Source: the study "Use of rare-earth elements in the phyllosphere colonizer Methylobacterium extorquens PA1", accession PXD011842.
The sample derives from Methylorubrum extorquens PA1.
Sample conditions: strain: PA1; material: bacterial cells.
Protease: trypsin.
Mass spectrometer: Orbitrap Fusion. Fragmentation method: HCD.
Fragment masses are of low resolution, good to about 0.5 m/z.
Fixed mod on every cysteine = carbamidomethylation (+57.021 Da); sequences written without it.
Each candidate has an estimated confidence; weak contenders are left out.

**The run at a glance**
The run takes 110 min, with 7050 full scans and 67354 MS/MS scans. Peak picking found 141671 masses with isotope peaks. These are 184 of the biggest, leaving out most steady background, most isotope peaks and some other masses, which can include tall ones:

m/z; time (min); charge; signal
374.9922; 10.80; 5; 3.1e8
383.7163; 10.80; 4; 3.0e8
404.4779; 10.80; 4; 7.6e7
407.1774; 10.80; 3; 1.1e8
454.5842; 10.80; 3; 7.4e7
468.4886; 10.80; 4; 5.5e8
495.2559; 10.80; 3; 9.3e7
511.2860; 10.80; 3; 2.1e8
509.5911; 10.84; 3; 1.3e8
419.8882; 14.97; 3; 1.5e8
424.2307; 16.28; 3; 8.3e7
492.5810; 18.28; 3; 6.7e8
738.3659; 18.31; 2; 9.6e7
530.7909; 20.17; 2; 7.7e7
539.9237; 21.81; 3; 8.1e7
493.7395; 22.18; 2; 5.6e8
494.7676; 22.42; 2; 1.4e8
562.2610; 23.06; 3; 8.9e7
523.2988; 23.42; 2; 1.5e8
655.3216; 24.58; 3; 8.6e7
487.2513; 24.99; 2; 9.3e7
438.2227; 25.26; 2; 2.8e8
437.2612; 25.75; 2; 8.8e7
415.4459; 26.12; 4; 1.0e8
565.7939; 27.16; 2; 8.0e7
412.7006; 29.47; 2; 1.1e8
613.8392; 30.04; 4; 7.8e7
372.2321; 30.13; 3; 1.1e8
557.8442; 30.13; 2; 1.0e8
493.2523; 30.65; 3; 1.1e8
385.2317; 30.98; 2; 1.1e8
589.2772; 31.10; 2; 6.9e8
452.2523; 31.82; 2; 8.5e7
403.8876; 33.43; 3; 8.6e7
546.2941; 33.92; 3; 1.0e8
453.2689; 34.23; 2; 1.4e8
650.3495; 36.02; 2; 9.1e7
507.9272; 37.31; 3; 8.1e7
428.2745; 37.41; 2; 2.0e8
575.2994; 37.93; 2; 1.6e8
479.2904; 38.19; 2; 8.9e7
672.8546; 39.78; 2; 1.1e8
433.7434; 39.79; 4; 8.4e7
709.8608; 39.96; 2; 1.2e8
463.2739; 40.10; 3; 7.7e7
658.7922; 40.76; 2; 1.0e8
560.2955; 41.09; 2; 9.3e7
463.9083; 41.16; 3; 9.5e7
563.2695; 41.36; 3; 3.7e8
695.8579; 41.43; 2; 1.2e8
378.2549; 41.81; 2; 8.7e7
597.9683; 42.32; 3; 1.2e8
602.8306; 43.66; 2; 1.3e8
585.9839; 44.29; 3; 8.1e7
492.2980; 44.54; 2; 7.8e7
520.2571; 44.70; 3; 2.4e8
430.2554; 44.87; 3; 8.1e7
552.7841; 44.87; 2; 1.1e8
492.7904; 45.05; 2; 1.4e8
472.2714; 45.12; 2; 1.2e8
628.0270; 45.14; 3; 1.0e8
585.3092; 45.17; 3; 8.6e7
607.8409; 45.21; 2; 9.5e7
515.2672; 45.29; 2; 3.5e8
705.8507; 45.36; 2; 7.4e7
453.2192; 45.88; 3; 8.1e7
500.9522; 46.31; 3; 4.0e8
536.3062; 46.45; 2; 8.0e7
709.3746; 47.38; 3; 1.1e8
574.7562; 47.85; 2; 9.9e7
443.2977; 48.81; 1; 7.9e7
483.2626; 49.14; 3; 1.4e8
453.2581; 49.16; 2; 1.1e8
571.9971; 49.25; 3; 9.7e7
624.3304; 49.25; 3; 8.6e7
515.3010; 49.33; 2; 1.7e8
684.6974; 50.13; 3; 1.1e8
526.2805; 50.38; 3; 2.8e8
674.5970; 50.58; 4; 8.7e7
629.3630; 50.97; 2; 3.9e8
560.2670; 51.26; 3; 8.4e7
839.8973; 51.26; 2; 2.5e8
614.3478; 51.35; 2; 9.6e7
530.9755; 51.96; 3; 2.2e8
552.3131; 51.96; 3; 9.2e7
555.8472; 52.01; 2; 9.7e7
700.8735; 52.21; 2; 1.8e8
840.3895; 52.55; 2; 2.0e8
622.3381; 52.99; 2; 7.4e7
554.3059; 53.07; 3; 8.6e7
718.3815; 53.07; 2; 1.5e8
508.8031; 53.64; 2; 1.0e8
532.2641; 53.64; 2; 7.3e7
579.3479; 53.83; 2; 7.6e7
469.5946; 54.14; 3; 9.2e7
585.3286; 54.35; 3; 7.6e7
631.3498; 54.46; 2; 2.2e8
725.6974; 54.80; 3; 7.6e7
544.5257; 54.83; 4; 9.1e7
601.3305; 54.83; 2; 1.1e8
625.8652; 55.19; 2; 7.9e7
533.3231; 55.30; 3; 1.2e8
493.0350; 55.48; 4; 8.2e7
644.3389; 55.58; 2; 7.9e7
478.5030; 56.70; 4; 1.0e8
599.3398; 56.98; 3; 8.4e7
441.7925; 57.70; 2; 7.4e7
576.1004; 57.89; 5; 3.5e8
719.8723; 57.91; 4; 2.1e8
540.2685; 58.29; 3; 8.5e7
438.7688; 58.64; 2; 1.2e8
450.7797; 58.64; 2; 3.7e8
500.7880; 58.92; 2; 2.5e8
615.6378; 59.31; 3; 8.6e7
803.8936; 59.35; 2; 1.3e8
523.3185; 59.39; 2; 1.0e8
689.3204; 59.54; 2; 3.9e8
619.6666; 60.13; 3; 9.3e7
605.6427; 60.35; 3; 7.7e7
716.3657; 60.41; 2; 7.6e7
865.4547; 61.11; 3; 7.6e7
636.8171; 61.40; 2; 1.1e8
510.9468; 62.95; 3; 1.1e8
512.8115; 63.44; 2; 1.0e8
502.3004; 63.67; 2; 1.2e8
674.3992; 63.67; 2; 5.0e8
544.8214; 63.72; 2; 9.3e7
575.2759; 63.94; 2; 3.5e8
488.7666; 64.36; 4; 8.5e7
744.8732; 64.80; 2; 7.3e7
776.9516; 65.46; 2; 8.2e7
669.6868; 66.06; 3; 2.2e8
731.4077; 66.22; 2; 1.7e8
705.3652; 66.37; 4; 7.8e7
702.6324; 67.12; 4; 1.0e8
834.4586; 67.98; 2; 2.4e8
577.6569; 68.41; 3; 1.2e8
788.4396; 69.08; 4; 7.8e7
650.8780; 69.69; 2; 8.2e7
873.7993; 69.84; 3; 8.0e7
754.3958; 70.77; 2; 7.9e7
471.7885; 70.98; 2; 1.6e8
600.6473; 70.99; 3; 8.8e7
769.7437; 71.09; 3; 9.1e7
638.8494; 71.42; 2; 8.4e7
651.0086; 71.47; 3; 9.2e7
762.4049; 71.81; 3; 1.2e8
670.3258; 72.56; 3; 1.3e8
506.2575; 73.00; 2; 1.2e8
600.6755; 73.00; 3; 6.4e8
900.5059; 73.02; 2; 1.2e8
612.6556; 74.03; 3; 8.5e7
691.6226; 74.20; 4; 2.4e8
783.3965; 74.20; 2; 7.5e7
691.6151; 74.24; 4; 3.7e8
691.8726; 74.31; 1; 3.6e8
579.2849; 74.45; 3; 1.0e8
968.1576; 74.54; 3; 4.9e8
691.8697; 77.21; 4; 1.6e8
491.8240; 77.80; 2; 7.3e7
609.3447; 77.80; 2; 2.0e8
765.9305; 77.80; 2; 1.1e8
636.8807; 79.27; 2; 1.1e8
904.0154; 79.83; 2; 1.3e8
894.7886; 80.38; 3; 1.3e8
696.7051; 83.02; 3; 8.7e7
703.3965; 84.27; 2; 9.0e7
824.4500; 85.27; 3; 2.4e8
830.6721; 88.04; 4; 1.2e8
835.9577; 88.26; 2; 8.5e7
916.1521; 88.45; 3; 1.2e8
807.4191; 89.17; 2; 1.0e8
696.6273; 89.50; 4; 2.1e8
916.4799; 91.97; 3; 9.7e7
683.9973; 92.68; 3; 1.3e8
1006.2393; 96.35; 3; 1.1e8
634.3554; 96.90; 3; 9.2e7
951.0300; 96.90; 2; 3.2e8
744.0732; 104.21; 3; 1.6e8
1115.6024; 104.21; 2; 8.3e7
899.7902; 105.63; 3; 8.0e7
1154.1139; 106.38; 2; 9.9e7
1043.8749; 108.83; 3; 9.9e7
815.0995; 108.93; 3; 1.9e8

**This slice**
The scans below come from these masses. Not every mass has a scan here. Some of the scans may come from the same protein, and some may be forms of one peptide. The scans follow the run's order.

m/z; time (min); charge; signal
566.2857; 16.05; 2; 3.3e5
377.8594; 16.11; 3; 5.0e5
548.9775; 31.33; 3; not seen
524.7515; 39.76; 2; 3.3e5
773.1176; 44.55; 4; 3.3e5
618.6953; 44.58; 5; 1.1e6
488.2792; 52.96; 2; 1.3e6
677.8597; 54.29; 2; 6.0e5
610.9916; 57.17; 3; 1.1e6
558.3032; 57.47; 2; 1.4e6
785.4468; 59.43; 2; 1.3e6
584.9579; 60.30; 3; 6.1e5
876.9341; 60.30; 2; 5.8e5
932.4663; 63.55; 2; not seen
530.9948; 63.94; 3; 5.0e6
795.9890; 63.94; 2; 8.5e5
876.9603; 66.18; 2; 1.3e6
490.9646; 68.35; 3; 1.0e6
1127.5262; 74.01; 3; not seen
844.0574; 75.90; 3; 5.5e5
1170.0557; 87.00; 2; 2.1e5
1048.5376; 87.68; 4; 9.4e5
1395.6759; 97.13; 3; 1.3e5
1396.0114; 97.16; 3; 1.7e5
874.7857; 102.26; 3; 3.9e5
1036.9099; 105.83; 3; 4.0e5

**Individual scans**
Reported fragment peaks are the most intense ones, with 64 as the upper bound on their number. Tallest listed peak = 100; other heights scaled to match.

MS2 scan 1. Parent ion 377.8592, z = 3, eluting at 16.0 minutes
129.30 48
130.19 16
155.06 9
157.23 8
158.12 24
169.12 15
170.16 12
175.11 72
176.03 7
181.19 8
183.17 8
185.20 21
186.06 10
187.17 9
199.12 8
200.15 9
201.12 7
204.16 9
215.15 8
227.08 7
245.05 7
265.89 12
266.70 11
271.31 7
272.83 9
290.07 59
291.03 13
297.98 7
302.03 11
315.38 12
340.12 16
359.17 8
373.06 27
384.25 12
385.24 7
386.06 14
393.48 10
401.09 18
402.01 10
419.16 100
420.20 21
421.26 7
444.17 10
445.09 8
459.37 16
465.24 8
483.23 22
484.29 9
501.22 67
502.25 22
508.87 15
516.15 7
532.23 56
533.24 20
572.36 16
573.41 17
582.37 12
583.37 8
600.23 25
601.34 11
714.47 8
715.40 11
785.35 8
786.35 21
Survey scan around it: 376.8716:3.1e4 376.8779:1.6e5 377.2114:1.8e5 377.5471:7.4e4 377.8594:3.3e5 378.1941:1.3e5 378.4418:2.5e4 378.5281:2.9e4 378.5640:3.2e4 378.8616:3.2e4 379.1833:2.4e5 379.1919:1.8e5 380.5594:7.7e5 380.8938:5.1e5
Candidates:
- KAGEDVIEDR [99%]
Protein: Iron-sulfur cluster assembly accessory protein (KEC54_22415, A0AAX3WE24, Methylorubrum extorquens)
Fragment ions: 175.11 y1, 290.07 y2, 419.16 y3, 532.23 y4, 200.15 b2, 129.30 b3^2, 501.22 b5, 600.23 b6, 401.09 y3-H2O, 183.17 b2-NH3, 483.23 b5-H2O, 420.20 y3 M+1, 484.29 b5-H2O M+1, 533.24 y4 M+1, 601.34 b6 M+1

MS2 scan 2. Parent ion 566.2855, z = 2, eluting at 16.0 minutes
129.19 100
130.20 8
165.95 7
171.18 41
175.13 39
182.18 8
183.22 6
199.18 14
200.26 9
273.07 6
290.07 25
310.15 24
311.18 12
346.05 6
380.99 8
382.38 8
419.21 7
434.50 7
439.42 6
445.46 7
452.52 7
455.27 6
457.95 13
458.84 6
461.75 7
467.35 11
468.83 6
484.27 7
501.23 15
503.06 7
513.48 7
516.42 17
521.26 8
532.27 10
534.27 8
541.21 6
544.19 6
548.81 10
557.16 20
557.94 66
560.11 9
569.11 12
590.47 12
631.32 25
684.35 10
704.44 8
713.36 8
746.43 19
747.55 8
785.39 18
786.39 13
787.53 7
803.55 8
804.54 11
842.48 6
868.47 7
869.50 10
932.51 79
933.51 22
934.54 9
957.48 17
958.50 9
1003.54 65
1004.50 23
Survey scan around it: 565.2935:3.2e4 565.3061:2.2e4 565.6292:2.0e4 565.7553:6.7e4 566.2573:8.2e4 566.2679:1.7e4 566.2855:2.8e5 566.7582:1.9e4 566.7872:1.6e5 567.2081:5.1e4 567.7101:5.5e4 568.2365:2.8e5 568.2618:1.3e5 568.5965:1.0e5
Same neutral mass as scan 1, in a different charge state and at about the same time. The peaks in common include that scan's b5, y1, y2, y3 and y4.
Candidates:
- KAGEDVIEDR [99%]
Protein: Iron-sulfur cluster assembly accessory protein (KEC54_22415, A0AAX3WE24, Methylorubrum extorquens)
Fragment ions: 175.13 y1, 290.07 y2, 419.21 y3, 532.27 y4, 631.32 y5, 746.43 y6, 932.51 y8, 1003.54 y9, 501.23 b5, 713.36 b7, 842.48 b8, 957.48 b9, 273.07 y2-NH3, 182.18 b2-H2O, 484.27 b5-NH3, 557.16 parent-H2O^2, 747.55 y6 M+1, 933.51 y8 M+1, 958.50 b9 M+1, 1004.50 y9 M+1

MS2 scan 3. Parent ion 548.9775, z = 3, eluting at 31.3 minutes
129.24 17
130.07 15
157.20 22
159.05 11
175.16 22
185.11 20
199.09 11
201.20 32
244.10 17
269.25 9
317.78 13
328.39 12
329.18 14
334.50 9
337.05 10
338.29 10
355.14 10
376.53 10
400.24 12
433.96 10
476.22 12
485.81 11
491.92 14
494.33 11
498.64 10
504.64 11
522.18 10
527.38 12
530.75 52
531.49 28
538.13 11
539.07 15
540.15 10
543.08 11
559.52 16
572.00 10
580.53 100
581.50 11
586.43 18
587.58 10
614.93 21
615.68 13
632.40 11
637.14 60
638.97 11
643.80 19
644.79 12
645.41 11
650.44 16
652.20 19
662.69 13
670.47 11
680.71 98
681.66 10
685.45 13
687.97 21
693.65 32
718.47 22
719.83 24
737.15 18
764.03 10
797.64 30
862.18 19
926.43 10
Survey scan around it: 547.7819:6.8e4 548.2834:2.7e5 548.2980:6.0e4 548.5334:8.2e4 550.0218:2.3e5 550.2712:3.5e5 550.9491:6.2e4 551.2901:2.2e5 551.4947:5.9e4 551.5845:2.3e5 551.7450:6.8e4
Candidates:
- GDLSLVGPRPHAVQAK [90%]
Protein: Undecaprenyl-phosphate glucose phosphotransferase (KEC54_10490, A0AAX3WMZ3, Methylorubrum extorquens)
Fragment ions: 530.75 y10^2, 580.53 y11^2, 637.14 y12^2, 680.71 y13^2, 737.15 y14^2, 650.44 b13^2, 201.20 y2-NH3, 355.14 b4-H2O, 543.08 parent-H2O^3

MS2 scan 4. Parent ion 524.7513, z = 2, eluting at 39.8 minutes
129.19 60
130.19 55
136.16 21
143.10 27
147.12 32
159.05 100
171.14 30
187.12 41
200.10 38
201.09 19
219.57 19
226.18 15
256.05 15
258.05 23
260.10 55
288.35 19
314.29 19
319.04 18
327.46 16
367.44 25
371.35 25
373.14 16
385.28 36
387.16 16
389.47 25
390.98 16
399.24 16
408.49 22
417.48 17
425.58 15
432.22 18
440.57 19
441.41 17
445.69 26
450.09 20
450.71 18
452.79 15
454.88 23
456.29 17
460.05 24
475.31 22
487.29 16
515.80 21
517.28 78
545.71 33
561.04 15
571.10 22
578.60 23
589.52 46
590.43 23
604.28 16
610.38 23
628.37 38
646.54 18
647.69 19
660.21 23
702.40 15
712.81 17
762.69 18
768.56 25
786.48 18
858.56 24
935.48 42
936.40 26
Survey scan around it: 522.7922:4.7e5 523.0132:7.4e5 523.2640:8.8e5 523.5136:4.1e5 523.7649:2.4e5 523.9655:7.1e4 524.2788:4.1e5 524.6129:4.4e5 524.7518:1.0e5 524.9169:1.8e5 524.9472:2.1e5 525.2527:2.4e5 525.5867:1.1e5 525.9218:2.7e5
Candidates:
- ESWEGAELK [99%]
Protein: Blue-light-activated histidine kinase (TK0001_3906, A0A2N9AT74, Methylorubrum extorquens)
Fragment ions: 147.12 y1, 260.10 y2, 517.28 y5, 660.21 b6, 129.19 y1-H2O, 385.28 b3-H2O, 515.80 parent-H2O^2, 159.05 immonium W

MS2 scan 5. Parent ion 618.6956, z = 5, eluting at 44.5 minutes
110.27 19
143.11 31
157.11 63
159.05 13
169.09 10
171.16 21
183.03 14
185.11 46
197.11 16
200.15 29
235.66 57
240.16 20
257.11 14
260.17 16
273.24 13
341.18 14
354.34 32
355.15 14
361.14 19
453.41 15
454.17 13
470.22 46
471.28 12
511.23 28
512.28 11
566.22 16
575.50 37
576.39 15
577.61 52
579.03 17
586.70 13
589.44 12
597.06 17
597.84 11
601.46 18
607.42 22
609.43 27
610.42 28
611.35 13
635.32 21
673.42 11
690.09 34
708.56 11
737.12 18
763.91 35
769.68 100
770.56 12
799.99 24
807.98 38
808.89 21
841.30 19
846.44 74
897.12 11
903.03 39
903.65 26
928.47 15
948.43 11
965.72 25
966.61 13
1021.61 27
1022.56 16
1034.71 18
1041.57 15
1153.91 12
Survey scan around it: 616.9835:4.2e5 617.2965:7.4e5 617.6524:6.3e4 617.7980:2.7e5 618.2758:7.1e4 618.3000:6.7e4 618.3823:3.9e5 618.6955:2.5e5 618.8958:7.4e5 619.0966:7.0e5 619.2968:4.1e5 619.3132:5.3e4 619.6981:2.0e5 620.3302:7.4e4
Candidates:
- AIAQGLDDPAAHWQEEQAHPTDTHPPTR [99%]
Protein: M48 family metalloprotease (KEC54_07755, A0AAX3WM41, Methylorubrum extorquens)
Fragment ions: 470.22 y4, 235.66 y4^2, 607.42 y5, 708.56 y6, 1021.61 y9, 965.72 y16^2, 690.09 y17^3, 1153.91 y20^2, 769.68 y20^3, 807.98 y21^3, 846.44 y22^3, 903.03 y24^3, 185.11 b2, 589.44 y5-H2O, 157.11 a2 or y1-H2O, 110.27 immonium H, 159.05 immonium W, 471.28 y4 M+1, 1022.56 y9 M+1

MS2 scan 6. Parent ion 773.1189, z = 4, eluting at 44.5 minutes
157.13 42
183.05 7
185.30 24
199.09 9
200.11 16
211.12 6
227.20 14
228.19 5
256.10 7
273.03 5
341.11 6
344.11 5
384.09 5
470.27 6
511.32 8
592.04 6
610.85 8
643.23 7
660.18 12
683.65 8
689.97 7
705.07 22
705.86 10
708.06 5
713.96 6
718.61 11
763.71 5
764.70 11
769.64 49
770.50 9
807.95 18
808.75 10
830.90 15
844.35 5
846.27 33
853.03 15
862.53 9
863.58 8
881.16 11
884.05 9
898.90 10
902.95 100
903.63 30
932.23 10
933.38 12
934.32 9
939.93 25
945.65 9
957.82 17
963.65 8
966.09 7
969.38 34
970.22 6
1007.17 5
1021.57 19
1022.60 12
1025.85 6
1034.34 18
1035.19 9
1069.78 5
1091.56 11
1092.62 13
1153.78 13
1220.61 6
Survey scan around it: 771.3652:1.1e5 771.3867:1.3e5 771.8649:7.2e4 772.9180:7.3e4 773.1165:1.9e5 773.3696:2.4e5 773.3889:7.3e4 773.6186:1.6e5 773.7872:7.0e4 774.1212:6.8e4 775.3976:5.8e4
Same neutral mass as scan 5, in a different charge state and at about the same time. The peaks in common include scan 5's y4, y9, y17^3, y20^2, y20^3, y21^3, y22^3 and y24^3.
Candidates:
- AIAQGLDDPAAHWQEEQAHPTDTHPPTR [99%]
Protein: M48 family metalloprotease (KEC54_07755, A0AAX3WM41, Methylorubrum extorquens)
Fragment ions: 470.27 y4, 1021.57 y9, 511.32 y9^2, 1034.34 y17^2, 689.97 y17^3, 1069.78 y18^2, 1153.78 y20^2, 769.64 y20^3, 807.95 y21^3, 846.27 y22^3, 884.05 y23^3, 902.95 y24^3, 945.65 y25^3, 969.38 y26^3, 1007.17 y27^3, 185.30 b2, 256.10 b3, 384.09 b4, 157.13 a2 or y1-H2O, 1022.60 y9 M+1

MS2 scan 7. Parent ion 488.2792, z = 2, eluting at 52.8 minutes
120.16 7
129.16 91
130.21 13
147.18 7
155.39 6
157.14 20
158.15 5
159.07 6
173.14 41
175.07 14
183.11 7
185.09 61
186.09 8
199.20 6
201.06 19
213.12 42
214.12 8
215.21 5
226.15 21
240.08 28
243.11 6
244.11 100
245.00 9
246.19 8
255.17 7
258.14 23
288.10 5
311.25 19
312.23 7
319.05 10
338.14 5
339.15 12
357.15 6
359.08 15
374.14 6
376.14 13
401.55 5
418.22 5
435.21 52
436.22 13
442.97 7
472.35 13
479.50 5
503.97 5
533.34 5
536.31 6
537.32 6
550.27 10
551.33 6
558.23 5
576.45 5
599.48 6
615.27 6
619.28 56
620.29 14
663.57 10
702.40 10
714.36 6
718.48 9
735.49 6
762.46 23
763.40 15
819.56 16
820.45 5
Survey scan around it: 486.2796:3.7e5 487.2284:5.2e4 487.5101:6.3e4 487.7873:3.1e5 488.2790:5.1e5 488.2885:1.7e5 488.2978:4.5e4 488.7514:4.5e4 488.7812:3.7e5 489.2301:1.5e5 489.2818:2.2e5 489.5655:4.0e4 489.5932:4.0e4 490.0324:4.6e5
Candidates:
- GVTVFIDPK [99%]
Protein: Iron-sulfur cluster assembly accessory protein (KEC54_22415, A0AAX3WE24, Methylorubrum extorquens)
Fragment ions: 147.18 y1, 244.11 y2, 359.08 y3, 472.35 y4, 619.28 y5, 718.48 y6, 819.56 y7, 157.14 b2, 258.14 b3, 357.15 b4, 226.15 y2-H2O, 240.08 b3-H2O, 339.15 b4-H2O, 599.48 b6-H2O, 714.36 b7-H2O, 129.16 a2, 120.16 immonium F, 620.29 y5 M+1, 820.45 y7 M+1

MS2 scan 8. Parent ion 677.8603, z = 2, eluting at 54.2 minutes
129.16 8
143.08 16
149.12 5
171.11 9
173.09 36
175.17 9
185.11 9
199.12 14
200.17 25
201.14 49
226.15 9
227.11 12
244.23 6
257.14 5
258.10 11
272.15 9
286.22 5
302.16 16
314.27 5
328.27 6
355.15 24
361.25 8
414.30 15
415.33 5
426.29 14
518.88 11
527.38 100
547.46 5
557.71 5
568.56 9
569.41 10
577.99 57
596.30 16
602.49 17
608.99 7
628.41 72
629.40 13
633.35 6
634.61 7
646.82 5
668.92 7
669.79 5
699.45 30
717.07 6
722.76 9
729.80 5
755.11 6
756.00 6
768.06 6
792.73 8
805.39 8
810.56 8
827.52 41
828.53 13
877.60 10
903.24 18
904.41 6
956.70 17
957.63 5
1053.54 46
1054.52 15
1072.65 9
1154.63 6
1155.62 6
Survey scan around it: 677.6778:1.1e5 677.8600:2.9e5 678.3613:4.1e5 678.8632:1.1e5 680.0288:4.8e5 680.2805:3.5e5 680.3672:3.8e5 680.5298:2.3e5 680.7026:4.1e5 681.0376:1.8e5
Candidates:
- TVTPEQAPGLWR [99%]
Protein: M48 family metalloprotease (KEC54_07755, A0AAX3WM41, Methylorubrum extorquens)
Fragment ions: 175.17 y1, 361.25 y2, 628.41 y5, 699.45 y6, 827.52 y7, 414.30 y7^2, 956.70 y8, 1053.54 y9, 527.38 y9^2, 1154.63 y10, 577.99 y10^2, 201.14 b2, 302.16 b3, 810.56 y7-NH3, 173.09 a2, 668.92 parent-H2O^2, 629.40 y5 M+1, 828.53 y7 M+1, 957.63 y8 M+1, 1054.52 y9 M+1, 1155.62 y10 M+1

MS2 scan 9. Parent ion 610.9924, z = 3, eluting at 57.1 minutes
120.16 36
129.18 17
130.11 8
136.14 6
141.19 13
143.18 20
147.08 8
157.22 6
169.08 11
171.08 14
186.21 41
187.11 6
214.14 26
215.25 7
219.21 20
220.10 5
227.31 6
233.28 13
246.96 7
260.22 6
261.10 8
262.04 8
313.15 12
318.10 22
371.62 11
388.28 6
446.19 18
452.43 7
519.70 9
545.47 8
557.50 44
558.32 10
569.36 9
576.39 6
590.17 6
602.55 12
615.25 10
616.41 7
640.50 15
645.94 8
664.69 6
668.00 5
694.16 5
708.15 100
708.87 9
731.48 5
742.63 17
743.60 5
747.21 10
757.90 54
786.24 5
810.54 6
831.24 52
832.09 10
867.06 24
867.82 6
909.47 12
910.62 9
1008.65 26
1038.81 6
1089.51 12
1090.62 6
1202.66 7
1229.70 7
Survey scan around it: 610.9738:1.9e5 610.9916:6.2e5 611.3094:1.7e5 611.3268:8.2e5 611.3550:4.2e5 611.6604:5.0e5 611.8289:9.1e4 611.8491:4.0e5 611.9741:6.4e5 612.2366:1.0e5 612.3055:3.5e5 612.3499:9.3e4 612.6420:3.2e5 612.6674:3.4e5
Candidates:
- VAFVSVDPERDTPASLK [99%]
Protein: Electron transport protein SenC-related (TK0001_2509, A0A2N9AP20, Methylorubrum extorquens)
Fragment ions: 147.08 y1, 260.22 y2, 731.48 y7, 557.50 y10^2, 615.25 y11^2, 664.69 y12^2, 708.15 y13^2, 831.24 y15^2, 171.08 b2, 318.10 b3, 786.24 b15^2, 129.18 y1-H2O, 143.18 a2, 120.16 immonium F

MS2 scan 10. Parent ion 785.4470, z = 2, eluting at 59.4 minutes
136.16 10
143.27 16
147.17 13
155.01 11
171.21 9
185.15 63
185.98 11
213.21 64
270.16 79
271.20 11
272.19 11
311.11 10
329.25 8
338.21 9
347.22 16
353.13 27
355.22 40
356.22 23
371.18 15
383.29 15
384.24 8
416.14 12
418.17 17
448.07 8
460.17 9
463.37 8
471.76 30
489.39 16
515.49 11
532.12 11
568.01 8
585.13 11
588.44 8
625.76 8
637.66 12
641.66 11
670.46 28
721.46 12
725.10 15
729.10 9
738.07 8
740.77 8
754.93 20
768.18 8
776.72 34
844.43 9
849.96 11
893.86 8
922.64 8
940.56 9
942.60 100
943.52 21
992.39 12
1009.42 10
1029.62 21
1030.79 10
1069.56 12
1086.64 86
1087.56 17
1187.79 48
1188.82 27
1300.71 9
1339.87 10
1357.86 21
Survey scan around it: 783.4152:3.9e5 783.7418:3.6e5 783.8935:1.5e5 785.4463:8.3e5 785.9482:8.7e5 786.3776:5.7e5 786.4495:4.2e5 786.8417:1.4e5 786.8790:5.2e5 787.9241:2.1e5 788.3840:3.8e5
Candidates:
- IVGLTGSPEQVAATVK [99%]
Protein: Electron transport protein SenC-related (TK0001_2509, A0A2N9AP20, Methylorubrum extorquens)
Fragment ions: 147.17 y1, 347.22 y3, 418.17 y4, 489.39 y5, 588.44 y6, 942.60 y9, 471.76 y9^2, 1029.62 y10, 515.49 y10^2, 1086.64 y11, 1187.79 y12, 1300.71 y13, 1357.86 y14, 729.10 y15^2, 213.21 b2, 270.16 b3, 383.29 b4, 329.25 y3-H2O, 1069.56 y11-NH3, 1339.87 y14-H2O, 185.15 a2, 355.22 a4, 776.72 parent-H2O^2, 943.52 y9 M+1, 1030.79 y10 M+1, 1087.56 y11 M+1, 1188.82 y12 M+1

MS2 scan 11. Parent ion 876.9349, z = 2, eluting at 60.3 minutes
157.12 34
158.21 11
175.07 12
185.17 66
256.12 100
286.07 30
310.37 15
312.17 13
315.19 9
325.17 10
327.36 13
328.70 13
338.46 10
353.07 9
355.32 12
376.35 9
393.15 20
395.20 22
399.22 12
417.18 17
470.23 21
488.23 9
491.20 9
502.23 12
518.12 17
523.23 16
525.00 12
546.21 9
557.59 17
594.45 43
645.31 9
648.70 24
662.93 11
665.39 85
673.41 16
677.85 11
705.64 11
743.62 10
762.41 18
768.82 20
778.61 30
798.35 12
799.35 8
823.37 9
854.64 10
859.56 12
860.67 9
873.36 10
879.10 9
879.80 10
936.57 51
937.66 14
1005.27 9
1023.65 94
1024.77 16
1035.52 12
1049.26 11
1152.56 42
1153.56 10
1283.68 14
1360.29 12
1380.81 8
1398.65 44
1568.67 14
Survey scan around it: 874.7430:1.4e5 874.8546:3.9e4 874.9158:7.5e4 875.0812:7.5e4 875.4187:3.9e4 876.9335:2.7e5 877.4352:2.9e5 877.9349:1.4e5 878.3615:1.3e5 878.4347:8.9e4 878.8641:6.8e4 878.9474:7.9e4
Candidates:
- AIAVDMESGTIAAQGYR [99%]
Protein: AMP nucleosidase (amn, A0A2N9AXZ8, Methylorubrum extorquens)
Fragment ions: 175.07 y1, 395.20 y3, 523.23 y4, 594.45 y5, 665.39 y6, 936.57 y9, 1023.65 y10, 1152.56 y11, 1283.68 y12, 1398.65 y13, 1568.67 y15, 185.17 b2, 256.12 b3, 355.32 b4, 470.23 b5, 327.36 a4, 157.12 a2 or y1-H2O, 937.66 y9 M+1, 1024.77 y10 M+1, 1153.56 y11 M+1

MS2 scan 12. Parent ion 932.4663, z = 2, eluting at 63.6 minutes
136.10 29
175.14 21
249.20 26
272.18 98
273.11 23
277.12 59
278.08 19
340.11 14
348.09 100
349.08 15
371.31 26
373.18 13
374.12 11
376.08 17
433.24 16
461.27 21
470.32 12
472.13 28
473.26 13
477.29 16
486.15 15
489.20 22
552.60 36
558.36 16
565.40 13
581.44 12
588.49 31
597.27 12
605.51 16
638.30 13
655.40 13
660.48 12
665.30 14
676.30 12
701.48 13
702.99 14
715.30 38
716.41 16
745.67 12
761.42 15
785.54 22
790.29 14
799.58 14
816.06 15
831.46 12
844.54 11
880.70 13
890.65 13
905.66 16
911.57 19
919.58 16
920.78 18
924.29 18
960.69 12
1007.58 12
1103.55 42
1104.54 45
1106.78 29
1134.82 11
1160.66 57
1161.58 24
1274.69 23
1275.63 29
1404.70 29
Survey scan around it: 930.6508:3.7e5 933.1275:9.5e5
Candidates:
- LYAIENGPSGFNETVPR [99%]
Protein: MOSC domain-containing protein (KEC54_13175, A0AAX3WLF3, Methylorubrum extorquens)
Fragment ions: 175.14 y1, 272.18 y2, 371.31 y3, 472.13 y4, 715.30 y6, 919.58 y8, 1103.55 y10, 552.60 y10^2, 1160.66 y11, 1274.69 y12, 277.12 b2, 348.09 b3, 461.27 b4, 761.42 b7, 249.20 a2, 433.24 a4, 676.30 a6, 136.10 immonium Y, 716.41 y6 M+1, 1161.58 y11 M+1

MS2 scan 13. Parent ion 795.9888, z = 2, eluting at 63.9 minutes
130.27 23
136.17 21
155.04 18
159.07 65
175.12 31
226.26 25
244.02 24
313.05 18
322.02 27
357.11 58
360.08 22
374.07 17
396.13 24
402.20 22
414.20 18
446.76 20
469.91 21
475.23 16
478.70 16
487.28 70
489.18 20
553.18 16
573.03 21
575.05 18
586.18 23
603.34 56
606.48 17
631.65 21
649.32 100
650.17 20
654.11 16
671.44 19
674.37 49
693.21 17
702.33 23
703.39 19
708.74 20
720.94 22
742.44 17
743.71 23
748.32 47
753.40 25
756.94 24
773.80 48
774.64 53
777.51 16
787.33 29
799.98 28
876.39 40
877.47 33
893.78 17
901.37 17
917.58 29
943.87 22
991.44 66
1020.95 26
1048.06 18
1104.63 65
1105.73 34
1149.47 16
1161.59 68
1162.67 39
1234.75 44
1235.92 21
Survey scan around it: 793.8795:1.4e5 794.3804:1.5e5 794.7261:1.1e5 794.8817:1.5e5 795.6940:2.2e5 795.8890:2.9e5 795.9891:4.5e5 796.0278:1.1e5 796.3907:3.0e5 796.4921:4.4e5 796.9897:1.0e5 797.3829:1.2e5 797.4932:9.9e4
Candidates:
- TVRPLVILPDAQLR [90%]
Protein: Peptide deformylase (def, B7KVW5, Methylorubrum extorquens)
Fragment ions: 175.12 y1, 487.28 y4, 1234.75 y11, 357.11 b3, 446.76 b8^2, 1104.63 b10, 649.32 b6-NH3, 650.17 b6-NH3 M+1, 1105.73 b10 M+1, 1235.92 y11 M+1

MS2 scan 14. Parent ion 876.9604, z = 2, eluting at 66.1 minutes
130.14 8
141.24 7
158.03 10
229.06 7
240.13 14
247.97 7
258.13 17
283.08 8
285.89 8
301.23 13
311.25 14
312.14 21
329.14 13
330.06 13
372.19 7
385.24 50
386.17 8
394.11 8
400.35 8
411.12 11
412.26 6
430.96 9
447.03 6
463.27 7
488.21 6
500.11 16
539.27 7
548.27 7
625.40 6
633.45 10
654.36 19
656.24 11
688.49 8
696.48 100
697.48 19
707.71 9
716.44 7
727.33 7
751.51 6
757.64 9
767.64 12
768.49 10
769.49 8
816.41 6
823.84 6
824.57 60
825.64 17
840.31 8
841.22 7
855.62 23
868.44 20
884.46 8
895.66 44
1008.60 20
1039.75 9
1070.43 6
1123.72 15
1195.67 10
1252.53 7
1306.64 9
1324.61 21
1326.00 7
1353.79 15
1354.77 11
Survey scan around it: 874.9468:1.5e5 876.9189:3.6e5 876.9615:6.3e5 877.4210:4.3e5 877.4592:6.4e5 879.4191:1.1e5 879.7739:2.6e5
Candidates:
- ASVAATEDLAGAPVDPLR [99%]
Protein: MOSC domain-containing protein (KEC54_13175, A0AAX3WLF3, Methylorubrum extorquens)
Fragment ions: 385.24 y3, 500.11 y4, 696.48 y6, 767.64 y7, 824.57 y8, 895.66 y9, 1008.60 y10, 1123.72 y11, 1252.53 y12, 1353.79 y13, 258.13 b3, 329.14 b4, 400.35 b5, 158.03 y1-NH3, 141.24 b2-H2O, 240.13 b3-H2O, 311.25 b4-H2O, 727.33 b8-H2O, 301.23 a4, 372.19 a5, 386.17 y3 M+1, 697.48 y6 M+1, 825.64 y8 M+1, 1354.77 y13 M+1

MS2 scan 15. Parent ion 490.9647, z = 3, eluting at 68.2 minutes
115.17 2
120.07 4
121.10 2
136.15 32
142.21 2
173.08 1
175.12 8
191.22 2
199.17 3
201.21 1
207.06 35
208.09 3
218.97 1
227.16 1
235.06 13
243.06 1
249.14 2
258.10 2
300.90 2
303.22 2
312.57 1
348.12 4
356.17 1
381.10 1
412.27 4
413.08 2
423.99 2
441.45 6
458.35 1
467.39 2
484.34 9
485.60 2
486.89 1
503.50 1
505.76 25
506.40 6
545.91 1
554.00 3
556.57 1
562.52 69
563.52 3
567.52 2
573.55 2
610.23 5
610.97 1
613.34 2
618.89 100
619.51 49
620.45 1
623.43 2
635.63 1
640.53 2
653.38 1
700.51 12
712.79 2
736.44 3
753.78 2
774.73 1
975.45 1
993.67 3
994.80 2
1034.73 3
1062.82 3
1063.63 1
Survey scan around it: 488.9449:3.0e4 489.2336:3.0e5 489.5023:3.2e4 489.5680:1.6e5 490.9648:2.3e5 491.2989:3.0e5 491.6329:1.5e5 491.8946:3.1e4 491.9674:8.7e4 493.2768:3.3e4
Candidates:
- AYLLEQLRPLVR [99%]
Protein: AMP nucleosidase (amn, A0A2N9AXZ8, Methylorubrum extorquens)
Fragment ions: 175.12 y1, 484.34 y4, 441.45 y7^2, 505.76 y8^2, 562.52 y9^2, 618.89 y10^2, 700.51 y11^2, 235.06 b2, 348.12 b3, 623.43 y5-NH3, 736.44 y6-NH3, 207.06 a2, 136.15 immonium Y

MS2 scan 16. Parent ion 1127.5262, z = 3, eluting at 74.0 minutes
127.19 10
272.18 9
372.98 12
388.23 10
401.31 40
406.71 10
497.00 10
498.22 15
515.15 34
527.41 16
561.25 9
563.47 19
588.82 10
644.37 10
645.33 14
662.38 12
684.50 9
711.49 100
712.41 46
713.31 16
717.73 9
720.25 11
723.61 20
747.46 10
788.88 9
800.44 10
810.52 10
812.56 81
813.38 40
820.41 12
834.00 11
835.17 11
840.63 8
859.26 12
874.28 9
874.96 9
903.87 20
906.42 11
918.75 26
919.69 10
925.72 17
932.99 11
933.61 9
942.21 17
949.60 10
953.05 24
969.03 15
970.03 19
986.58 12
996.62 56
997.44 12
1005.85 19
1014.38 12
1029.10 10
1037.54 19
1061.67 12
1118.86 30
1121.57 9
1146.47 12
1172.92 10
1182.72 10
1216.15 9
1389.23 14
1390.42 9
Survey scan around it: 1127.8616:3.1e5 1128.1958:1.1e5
Candidates:
- LSSQFVFNNPNQTSACGCGESVAITPVNPER [90%]
Protein: Iron-sulfur cluster assembly accessory protein (KEC54_22415, A0AAX3WE24, Methylorubrum extorquens)
Fragment ions: 401.31 y3, 711.49 y6, 812.56 y7, 925.72 y8, 996.62 y9, 1182.72 y11, 1172.92 y22^2, 563.47 b5, 662.38 b6, 1037.54 b9, 644.37 b6-H2O, 1121.57 parent-H2O^3, 712.41 y6 M+1, 813.38 y7 M+1, 997.44 y9 M+1

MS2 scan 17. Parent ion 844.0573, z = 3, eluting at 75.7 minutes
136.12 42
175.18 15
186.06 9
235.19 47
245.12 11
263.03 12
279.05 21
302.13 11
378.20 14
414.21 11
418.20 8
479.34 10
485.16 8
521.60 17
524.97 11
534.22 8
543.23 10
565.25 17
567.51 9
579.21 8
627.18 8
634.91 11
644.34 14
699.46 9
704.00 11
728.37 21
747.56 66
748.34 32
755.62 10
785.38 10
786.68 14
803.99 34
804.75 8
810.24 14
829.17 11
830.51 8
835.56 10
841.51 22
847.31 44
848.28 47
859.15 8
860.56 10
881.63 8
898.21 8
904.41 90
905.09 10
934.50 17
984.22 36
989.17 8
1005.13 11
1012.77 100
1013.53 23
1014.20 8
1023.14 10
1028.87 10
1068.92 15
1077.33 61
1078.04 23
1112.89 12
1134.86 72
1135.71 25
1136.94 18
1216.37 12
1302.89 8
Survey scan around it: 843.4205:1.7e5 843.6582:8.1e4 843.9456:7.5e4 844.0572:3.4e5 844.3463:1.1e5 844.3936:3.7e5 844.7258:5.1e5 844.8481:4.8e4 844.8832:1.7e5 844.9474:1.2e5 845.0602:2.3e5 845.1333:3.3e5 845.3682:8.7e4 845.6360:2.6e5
Candidates:
- VYDEGCLSIPEFYGEVERPDR [99%]
Protein: Peptide deformylase (def, B7KVW5, Methylorubrum extorquens)
Fragment ions: 175.18 y1, 543.23 y4, 747.56 y12^2, 803.99 y13^2, 847.31 y14^2, 904.41 y15^2, 984.22 y16^2, 1012.77 y17^2, 1077.33 y18^2, 1134.86 y19^2, 1216.37 y20^2, 263.03 b2, 378.20 b3, 245.12 b2-H2O, 235.19 a2, 479.34 y8^2 or a4, 136.12 immonium Y

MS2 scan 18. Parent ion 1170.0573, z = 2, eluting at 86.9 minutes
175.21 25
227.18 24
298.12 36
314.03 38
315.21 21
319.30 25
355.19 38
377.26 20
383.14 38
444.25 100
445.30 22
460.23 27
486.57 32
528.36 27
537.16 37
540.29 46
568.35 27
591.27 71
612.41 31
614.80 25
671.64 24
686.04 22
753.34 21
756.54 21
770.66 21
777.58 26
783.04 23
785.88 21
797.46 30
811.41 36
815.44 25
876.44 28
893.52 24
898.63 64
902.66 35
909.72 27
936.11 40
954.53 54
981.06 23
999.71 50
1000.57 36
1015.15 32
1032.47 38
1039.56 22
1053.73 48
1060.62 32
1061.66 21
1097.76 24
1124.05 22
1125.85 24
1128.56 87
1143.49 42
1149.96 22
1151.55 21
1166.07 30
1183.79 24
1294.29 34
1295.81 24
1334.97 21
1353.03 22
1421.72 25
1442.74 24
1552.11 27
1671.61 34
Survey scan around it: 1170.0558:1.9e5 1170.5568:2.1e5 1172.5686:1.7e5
Candidates:
- GLSPEALETAELETSGYFPGDR [99%]
Protein: MOSC domain-containing protein (KEC54_13175, A0AAX3WLF3, Methylorubrum extorquens)
Fragment ions: 175.21 y1, 444.25 y4, 591.27 y5, 811.41 y7, 1128.56 y10, 686.04 y12^2, 1671.61 y15, 355.19 b4, 797.46 b8, 898.63 y8 or b9, 445.30 y4 M+1

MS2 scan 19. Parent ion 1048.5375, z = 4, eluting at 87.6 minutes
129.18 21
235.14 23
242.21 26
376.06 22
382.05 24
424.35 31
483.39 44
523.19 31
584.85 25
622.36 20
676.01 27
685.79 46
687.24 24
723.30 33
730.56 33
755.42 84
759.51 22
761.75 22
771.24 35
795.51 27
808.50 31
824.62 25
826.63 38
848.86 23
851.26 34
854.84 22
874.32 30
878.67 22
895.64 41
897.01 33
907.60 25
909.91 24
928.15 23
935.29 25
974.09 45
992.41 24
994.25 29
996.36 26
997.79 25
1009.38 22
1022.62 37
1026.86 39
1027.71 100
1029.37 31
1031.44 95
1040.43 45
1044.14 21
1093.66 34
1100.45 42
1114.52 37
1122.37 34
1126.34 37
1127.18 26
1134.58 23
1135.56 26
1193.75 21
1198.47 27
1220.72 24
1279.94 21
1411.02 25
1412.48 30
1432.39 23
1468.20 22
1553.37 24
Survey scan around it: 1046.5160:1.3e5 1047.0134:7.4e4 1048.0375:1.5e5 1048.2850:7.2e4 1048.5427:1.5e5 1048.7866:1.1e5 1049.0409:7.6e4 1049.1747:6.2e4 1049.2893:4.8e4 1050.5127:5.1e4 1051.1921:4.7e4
Candidates: no confident match

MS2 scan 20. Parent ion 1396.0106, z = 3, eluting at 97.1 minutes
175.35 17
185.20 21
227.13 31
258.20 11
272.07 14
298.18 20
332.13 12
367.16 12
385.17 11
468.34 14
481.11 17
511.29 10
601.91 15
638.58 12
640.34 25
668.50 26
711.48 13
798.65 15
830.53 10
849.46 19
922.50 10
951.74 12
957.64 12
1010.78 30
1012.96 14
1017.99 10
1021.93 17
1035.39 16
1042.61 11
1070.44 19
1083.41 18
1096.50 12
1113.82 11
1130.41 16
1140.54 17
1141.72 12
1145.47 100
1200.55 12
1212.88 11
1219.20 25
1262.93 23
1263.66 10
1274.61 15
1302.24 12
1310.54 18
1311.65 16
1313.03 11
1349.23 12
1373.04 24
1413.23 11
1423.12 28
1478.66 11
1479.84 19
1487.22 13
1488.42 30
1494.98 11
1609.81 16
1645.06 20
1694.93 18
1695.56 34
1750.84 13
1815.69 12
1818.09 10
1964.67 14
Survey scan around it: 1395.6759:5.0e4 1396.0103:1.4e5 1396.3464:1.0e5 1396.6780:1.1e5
Candidates:
- GLSPEALETAELETSGYFPGDRLYAIENGPSGFNETVPR via the M+2 peak [70%]
- GLSPEALETAELETSGYFPGDRLYAIEN(+0.98)GPSGFNETVPR via the M+1 peak [15%]
- none of these [15%]
The 1 Da shift has two readings: isotope or deamidation.
Protein: MOSC domain-containing protein (KEC54_13175, A0AAX3WLF3, Methylorubrum extorquens)
Fragment ions for the leading candidate: 175.35 y1, 272.07 y2, 1274.61 y12, 1750.84 y16, 1010.78 y18^2, 1145.47 y21^2, 1423.12 y26^2, 1487.22 y27^2, 1815.69 y33^2, 258.20 b3, 668.50 b7, 1083.41 b21^2, 640.34 a7, 1070.44 a11, 1096.50 y20^2 or y30^3

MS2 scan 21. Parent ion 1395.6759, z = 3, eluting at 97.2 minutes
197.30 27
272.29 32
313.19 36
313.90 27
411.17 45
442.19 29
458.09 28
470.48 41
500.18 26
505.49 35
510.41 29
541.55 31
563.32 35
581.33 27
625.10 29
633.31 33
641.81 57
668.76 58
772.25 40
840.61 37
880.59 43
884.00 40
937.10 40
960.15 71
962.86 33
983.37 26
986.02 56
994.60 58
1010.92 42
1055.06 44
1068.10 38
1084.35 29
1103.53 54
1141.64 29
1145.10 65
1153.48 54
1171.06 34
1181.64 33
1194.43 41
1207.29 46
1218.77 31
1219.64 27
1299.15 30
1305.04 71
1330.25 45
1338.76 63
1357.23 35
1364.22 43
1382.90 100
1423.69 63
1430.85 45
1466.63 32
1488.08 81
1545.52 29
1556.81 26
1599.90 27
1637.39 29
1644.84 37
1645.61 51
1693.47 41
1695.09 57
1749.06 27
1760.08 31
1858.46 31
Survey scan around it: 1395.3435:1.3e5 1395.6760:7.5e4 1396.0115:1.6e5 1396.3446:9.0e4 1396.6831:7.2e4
Candidates: no confident match

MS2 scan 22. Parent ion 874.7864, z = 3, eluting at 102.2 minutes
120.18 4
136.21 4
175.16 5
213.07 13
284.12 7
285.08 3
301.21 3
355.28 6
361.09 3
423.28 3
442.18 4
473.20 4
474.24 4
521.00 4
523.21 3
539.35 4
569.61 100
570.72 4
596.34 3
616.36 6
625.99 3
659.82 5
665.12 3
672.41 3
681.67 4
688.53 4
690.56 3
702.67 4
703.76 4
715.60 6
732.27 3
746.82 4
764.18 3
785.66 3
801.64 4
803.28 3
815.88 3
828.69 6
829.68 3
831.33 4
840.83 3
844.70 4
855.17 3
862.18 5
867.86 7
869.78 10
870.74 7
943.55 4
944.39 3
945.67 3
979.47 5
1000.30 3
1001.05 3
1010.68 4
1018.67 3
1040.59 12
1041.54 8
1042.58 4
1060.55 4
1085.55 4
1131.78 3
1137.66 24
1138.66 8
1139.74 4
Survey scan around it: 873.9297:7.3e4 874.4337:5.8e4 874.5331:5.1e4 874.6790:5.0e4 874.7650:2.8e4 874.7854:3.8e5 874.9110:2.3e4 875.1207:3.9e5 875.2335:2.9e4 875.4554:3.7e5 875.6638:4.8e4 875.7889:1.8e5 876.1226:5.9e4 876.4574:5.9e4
Candidates:
- IFETLQAAADAPDAAPPDLVAAALDR [99%]
Protein: M48 family metalloprotease (KEC54_07755, A0AAX3WM41, Methylorubrum extorquens)
Fragment ions: 175.16 y1, 616.36 y6, 943.55 y9, 1040.59 y10, 1137.66 y11, 569.61 y11^2, 1060.55 b10, 672.41 b13^2, 120.18 immonium F, 944.39 y9 M+1, 1041.54 y10 M+1, 1138.66 y11 M+1

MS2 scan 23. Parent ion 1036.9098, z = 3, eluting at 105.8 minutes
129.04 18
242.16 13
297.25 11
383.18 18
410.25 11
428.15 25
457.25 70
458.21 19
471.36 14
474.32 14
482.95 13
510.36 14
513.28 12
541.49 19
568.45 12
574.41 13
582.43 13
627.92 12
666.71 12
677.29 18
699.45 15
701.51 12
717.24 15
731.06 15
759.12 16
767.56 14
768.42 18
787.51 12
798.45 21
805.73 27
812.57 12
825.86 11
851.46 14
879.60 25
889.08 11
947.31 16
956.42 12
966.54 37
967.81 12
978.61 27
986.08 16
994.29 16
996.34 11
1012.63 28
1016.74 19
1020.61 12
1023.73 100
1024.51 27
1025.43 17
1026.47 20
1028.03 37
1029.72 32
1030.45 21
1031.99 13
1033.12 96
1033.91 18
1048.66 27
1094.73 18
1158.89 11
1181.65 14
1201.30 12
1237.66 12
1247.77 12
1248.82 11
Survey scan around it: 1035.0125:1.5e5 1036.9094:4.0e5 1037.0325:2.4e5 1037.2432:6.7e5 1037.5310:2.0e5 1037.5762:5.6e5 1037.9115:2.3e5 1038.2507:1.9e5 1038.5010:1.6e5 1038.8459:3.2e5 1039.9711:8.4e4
Candidates:
- LGALKPEAVVVGLTEGFFVSAGPAVLEPGGAR [90%]
Protein: M48 family metalloprotease (KEC54_07755, A0AAX3WM41, Methylorubrum extorquens)
Fragment ions: 457.25 y5, 699.45 y7, 798.45 y8, 966.54 y10, 1023.73 y11, 1094.73 y12, 1181.65 y13, 1016.74 y21^2, 242.16 b3, 879.60 b9, 978.61 b10, 1247.77 b13, 768.42 b16^2, 759.12 b16-H2O^2, 458.21 y5 M+1, 1248.82 b13 M+1

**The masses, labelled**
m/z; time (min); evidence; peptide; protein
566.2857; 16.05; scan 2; KAGEDVIEDR; Iron-sulfur cluster assembly accessory protein (A0AAX3WE24)
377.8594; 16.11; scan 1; KAGEDVIEDR; Iron-sulfur cluster assembly accessory protein (A0AAX3WE24)
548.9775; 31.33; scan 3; GDLSLVGPRPHAVQAK; Undecaprenyl-phosphate glucose phosphotransferase (A0AAX3WMZ3)
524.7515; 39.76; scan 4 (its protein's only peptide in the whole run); ESWEGAELK; Blue-light-activated histidine kinase (A0A2N9AT74) (rests on one peptide)
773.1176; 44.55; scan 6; AIAQGLDDPAAHWQEEQAHPTDTHPPTR; M48 family metalloprotease (A0AAX3WM41)
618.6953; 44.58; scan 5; AIAQGLDDPAAHWQEEQAHPTDTHPPTR; M48 family metalloprotease (A0AAX3WM41)
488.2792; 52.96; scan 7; GVTVFIDPK; Iron-sulfur cluster assembly accessory protein (A0AAX3WE24)
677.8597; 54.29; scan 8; TVTPEQAPGLWR; M48 family metalloprotease (A0AAX3WM41)
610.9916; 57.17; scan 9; VAFVSVDPERDTPASLK; Electron transport protein SenC-related (A0A2N9AP20)
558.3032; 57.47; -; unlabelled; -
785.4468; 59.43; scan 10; IVGLTGSPEQVAATVK; Electron transport protein SenC-related (A0A2N9AP20)
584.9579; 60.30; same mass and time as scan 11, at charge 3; AIAVDMESGTIAAQGYR; amn
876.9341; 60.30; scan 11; AIAVDMESGTIAAQGYR; amn
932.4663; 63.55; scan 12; LYAIENGPSGFNETVPR; MOSC domain-containing protein (A0AAX3WLF3)
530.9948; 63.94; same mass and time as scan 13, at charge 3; TVRPLVILPDAQLR; def
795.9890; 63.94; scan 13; TVRPLVILPDAQLR; def
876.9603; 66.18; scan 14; ASVAATEDLAGAPVDPLR; MOSC domain-containing protein (A0AAX3WLF3)
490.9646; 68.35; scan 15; AYLLEQLRPLVR; amn
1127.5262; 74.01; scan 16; LSSQFVFNNPNQTSACGCGESVAITPVNPER; Iron-sulfur cluster assembly accessory protein (A0AAX3WE24)
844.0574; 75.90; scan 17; VYDEGCLSIPEFYGEVERPDR; def
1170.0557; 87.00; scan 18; GLSPEALETAELETSGYFPGDR; MOSC domain-containing protein (A0AAX3WLF3)
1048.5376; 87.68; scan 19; unlabelled; -
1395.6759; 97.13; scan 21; unlabelled; -
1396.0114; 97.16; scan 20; GLSPEALETAELETSGYFPGDRLYAIENGPSGFNETVPR via the M+2 peak (uncertain); MOSC domain-containing protein (A0AAX3WLF3)
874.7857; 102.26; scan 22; IFETLQAAADAPDAAPPDLVAAALDR; M48 family metalloprotease (A0AAX3WM41)
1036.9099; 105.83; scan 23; LGALKPEAVVVGLTEGFFVSAGPAVLEPGGAR; M48 family metalloprotease (A0AAX3WM41)

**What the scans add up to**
- Scans 1, 2, 7 and 16: 3 peptides of Iron-sulfur cluster assembly accessory protein (KEC54_22415, A0AAX3WE24, Methylorubrum extorquens). These scans cover residues 54-72 and 89-119 of its 126 residues.
- Scans 5, 6, 8, 22 and 23: 4 peptides of M48 family metalloprotease (KEC54_07755, A0AAX3WM41, Methylorubrum extorquens). These scans cover residues 216-227, 236-267 and 391-444 of its 705 residues.
- Scans 9 and 10: 2 peptides of Electron transport protein SenC-related (TK0001_2509, A0A2N9AP20, Methylorubrum extorquens). These scans cover residues 105-121 and 131-146 of its 200 residues.
- Scans 11 and 15: 2 peptides of AMP nucleosidase (amn, A0A2N9AXZ8, Methylorubrum extorquens). These scans cover residues 98-109 and 410-426 of its 495 residues.
- Scans 12, 14, 18 and 20: 4 peptides of MOSC domain-containing protein (KEC54_13175, A0AAX3WLF3, Methylorubrum extorquens). These scans cover residues 19-57 and 151-168 of its 258 residues.
- Scans 13 and 17: 2 peptides of Peptide deformylase (def, B7KVW5, Methylorubrum extorquens). These scans cover residues 2-15 and 89-109 of its 171 residues.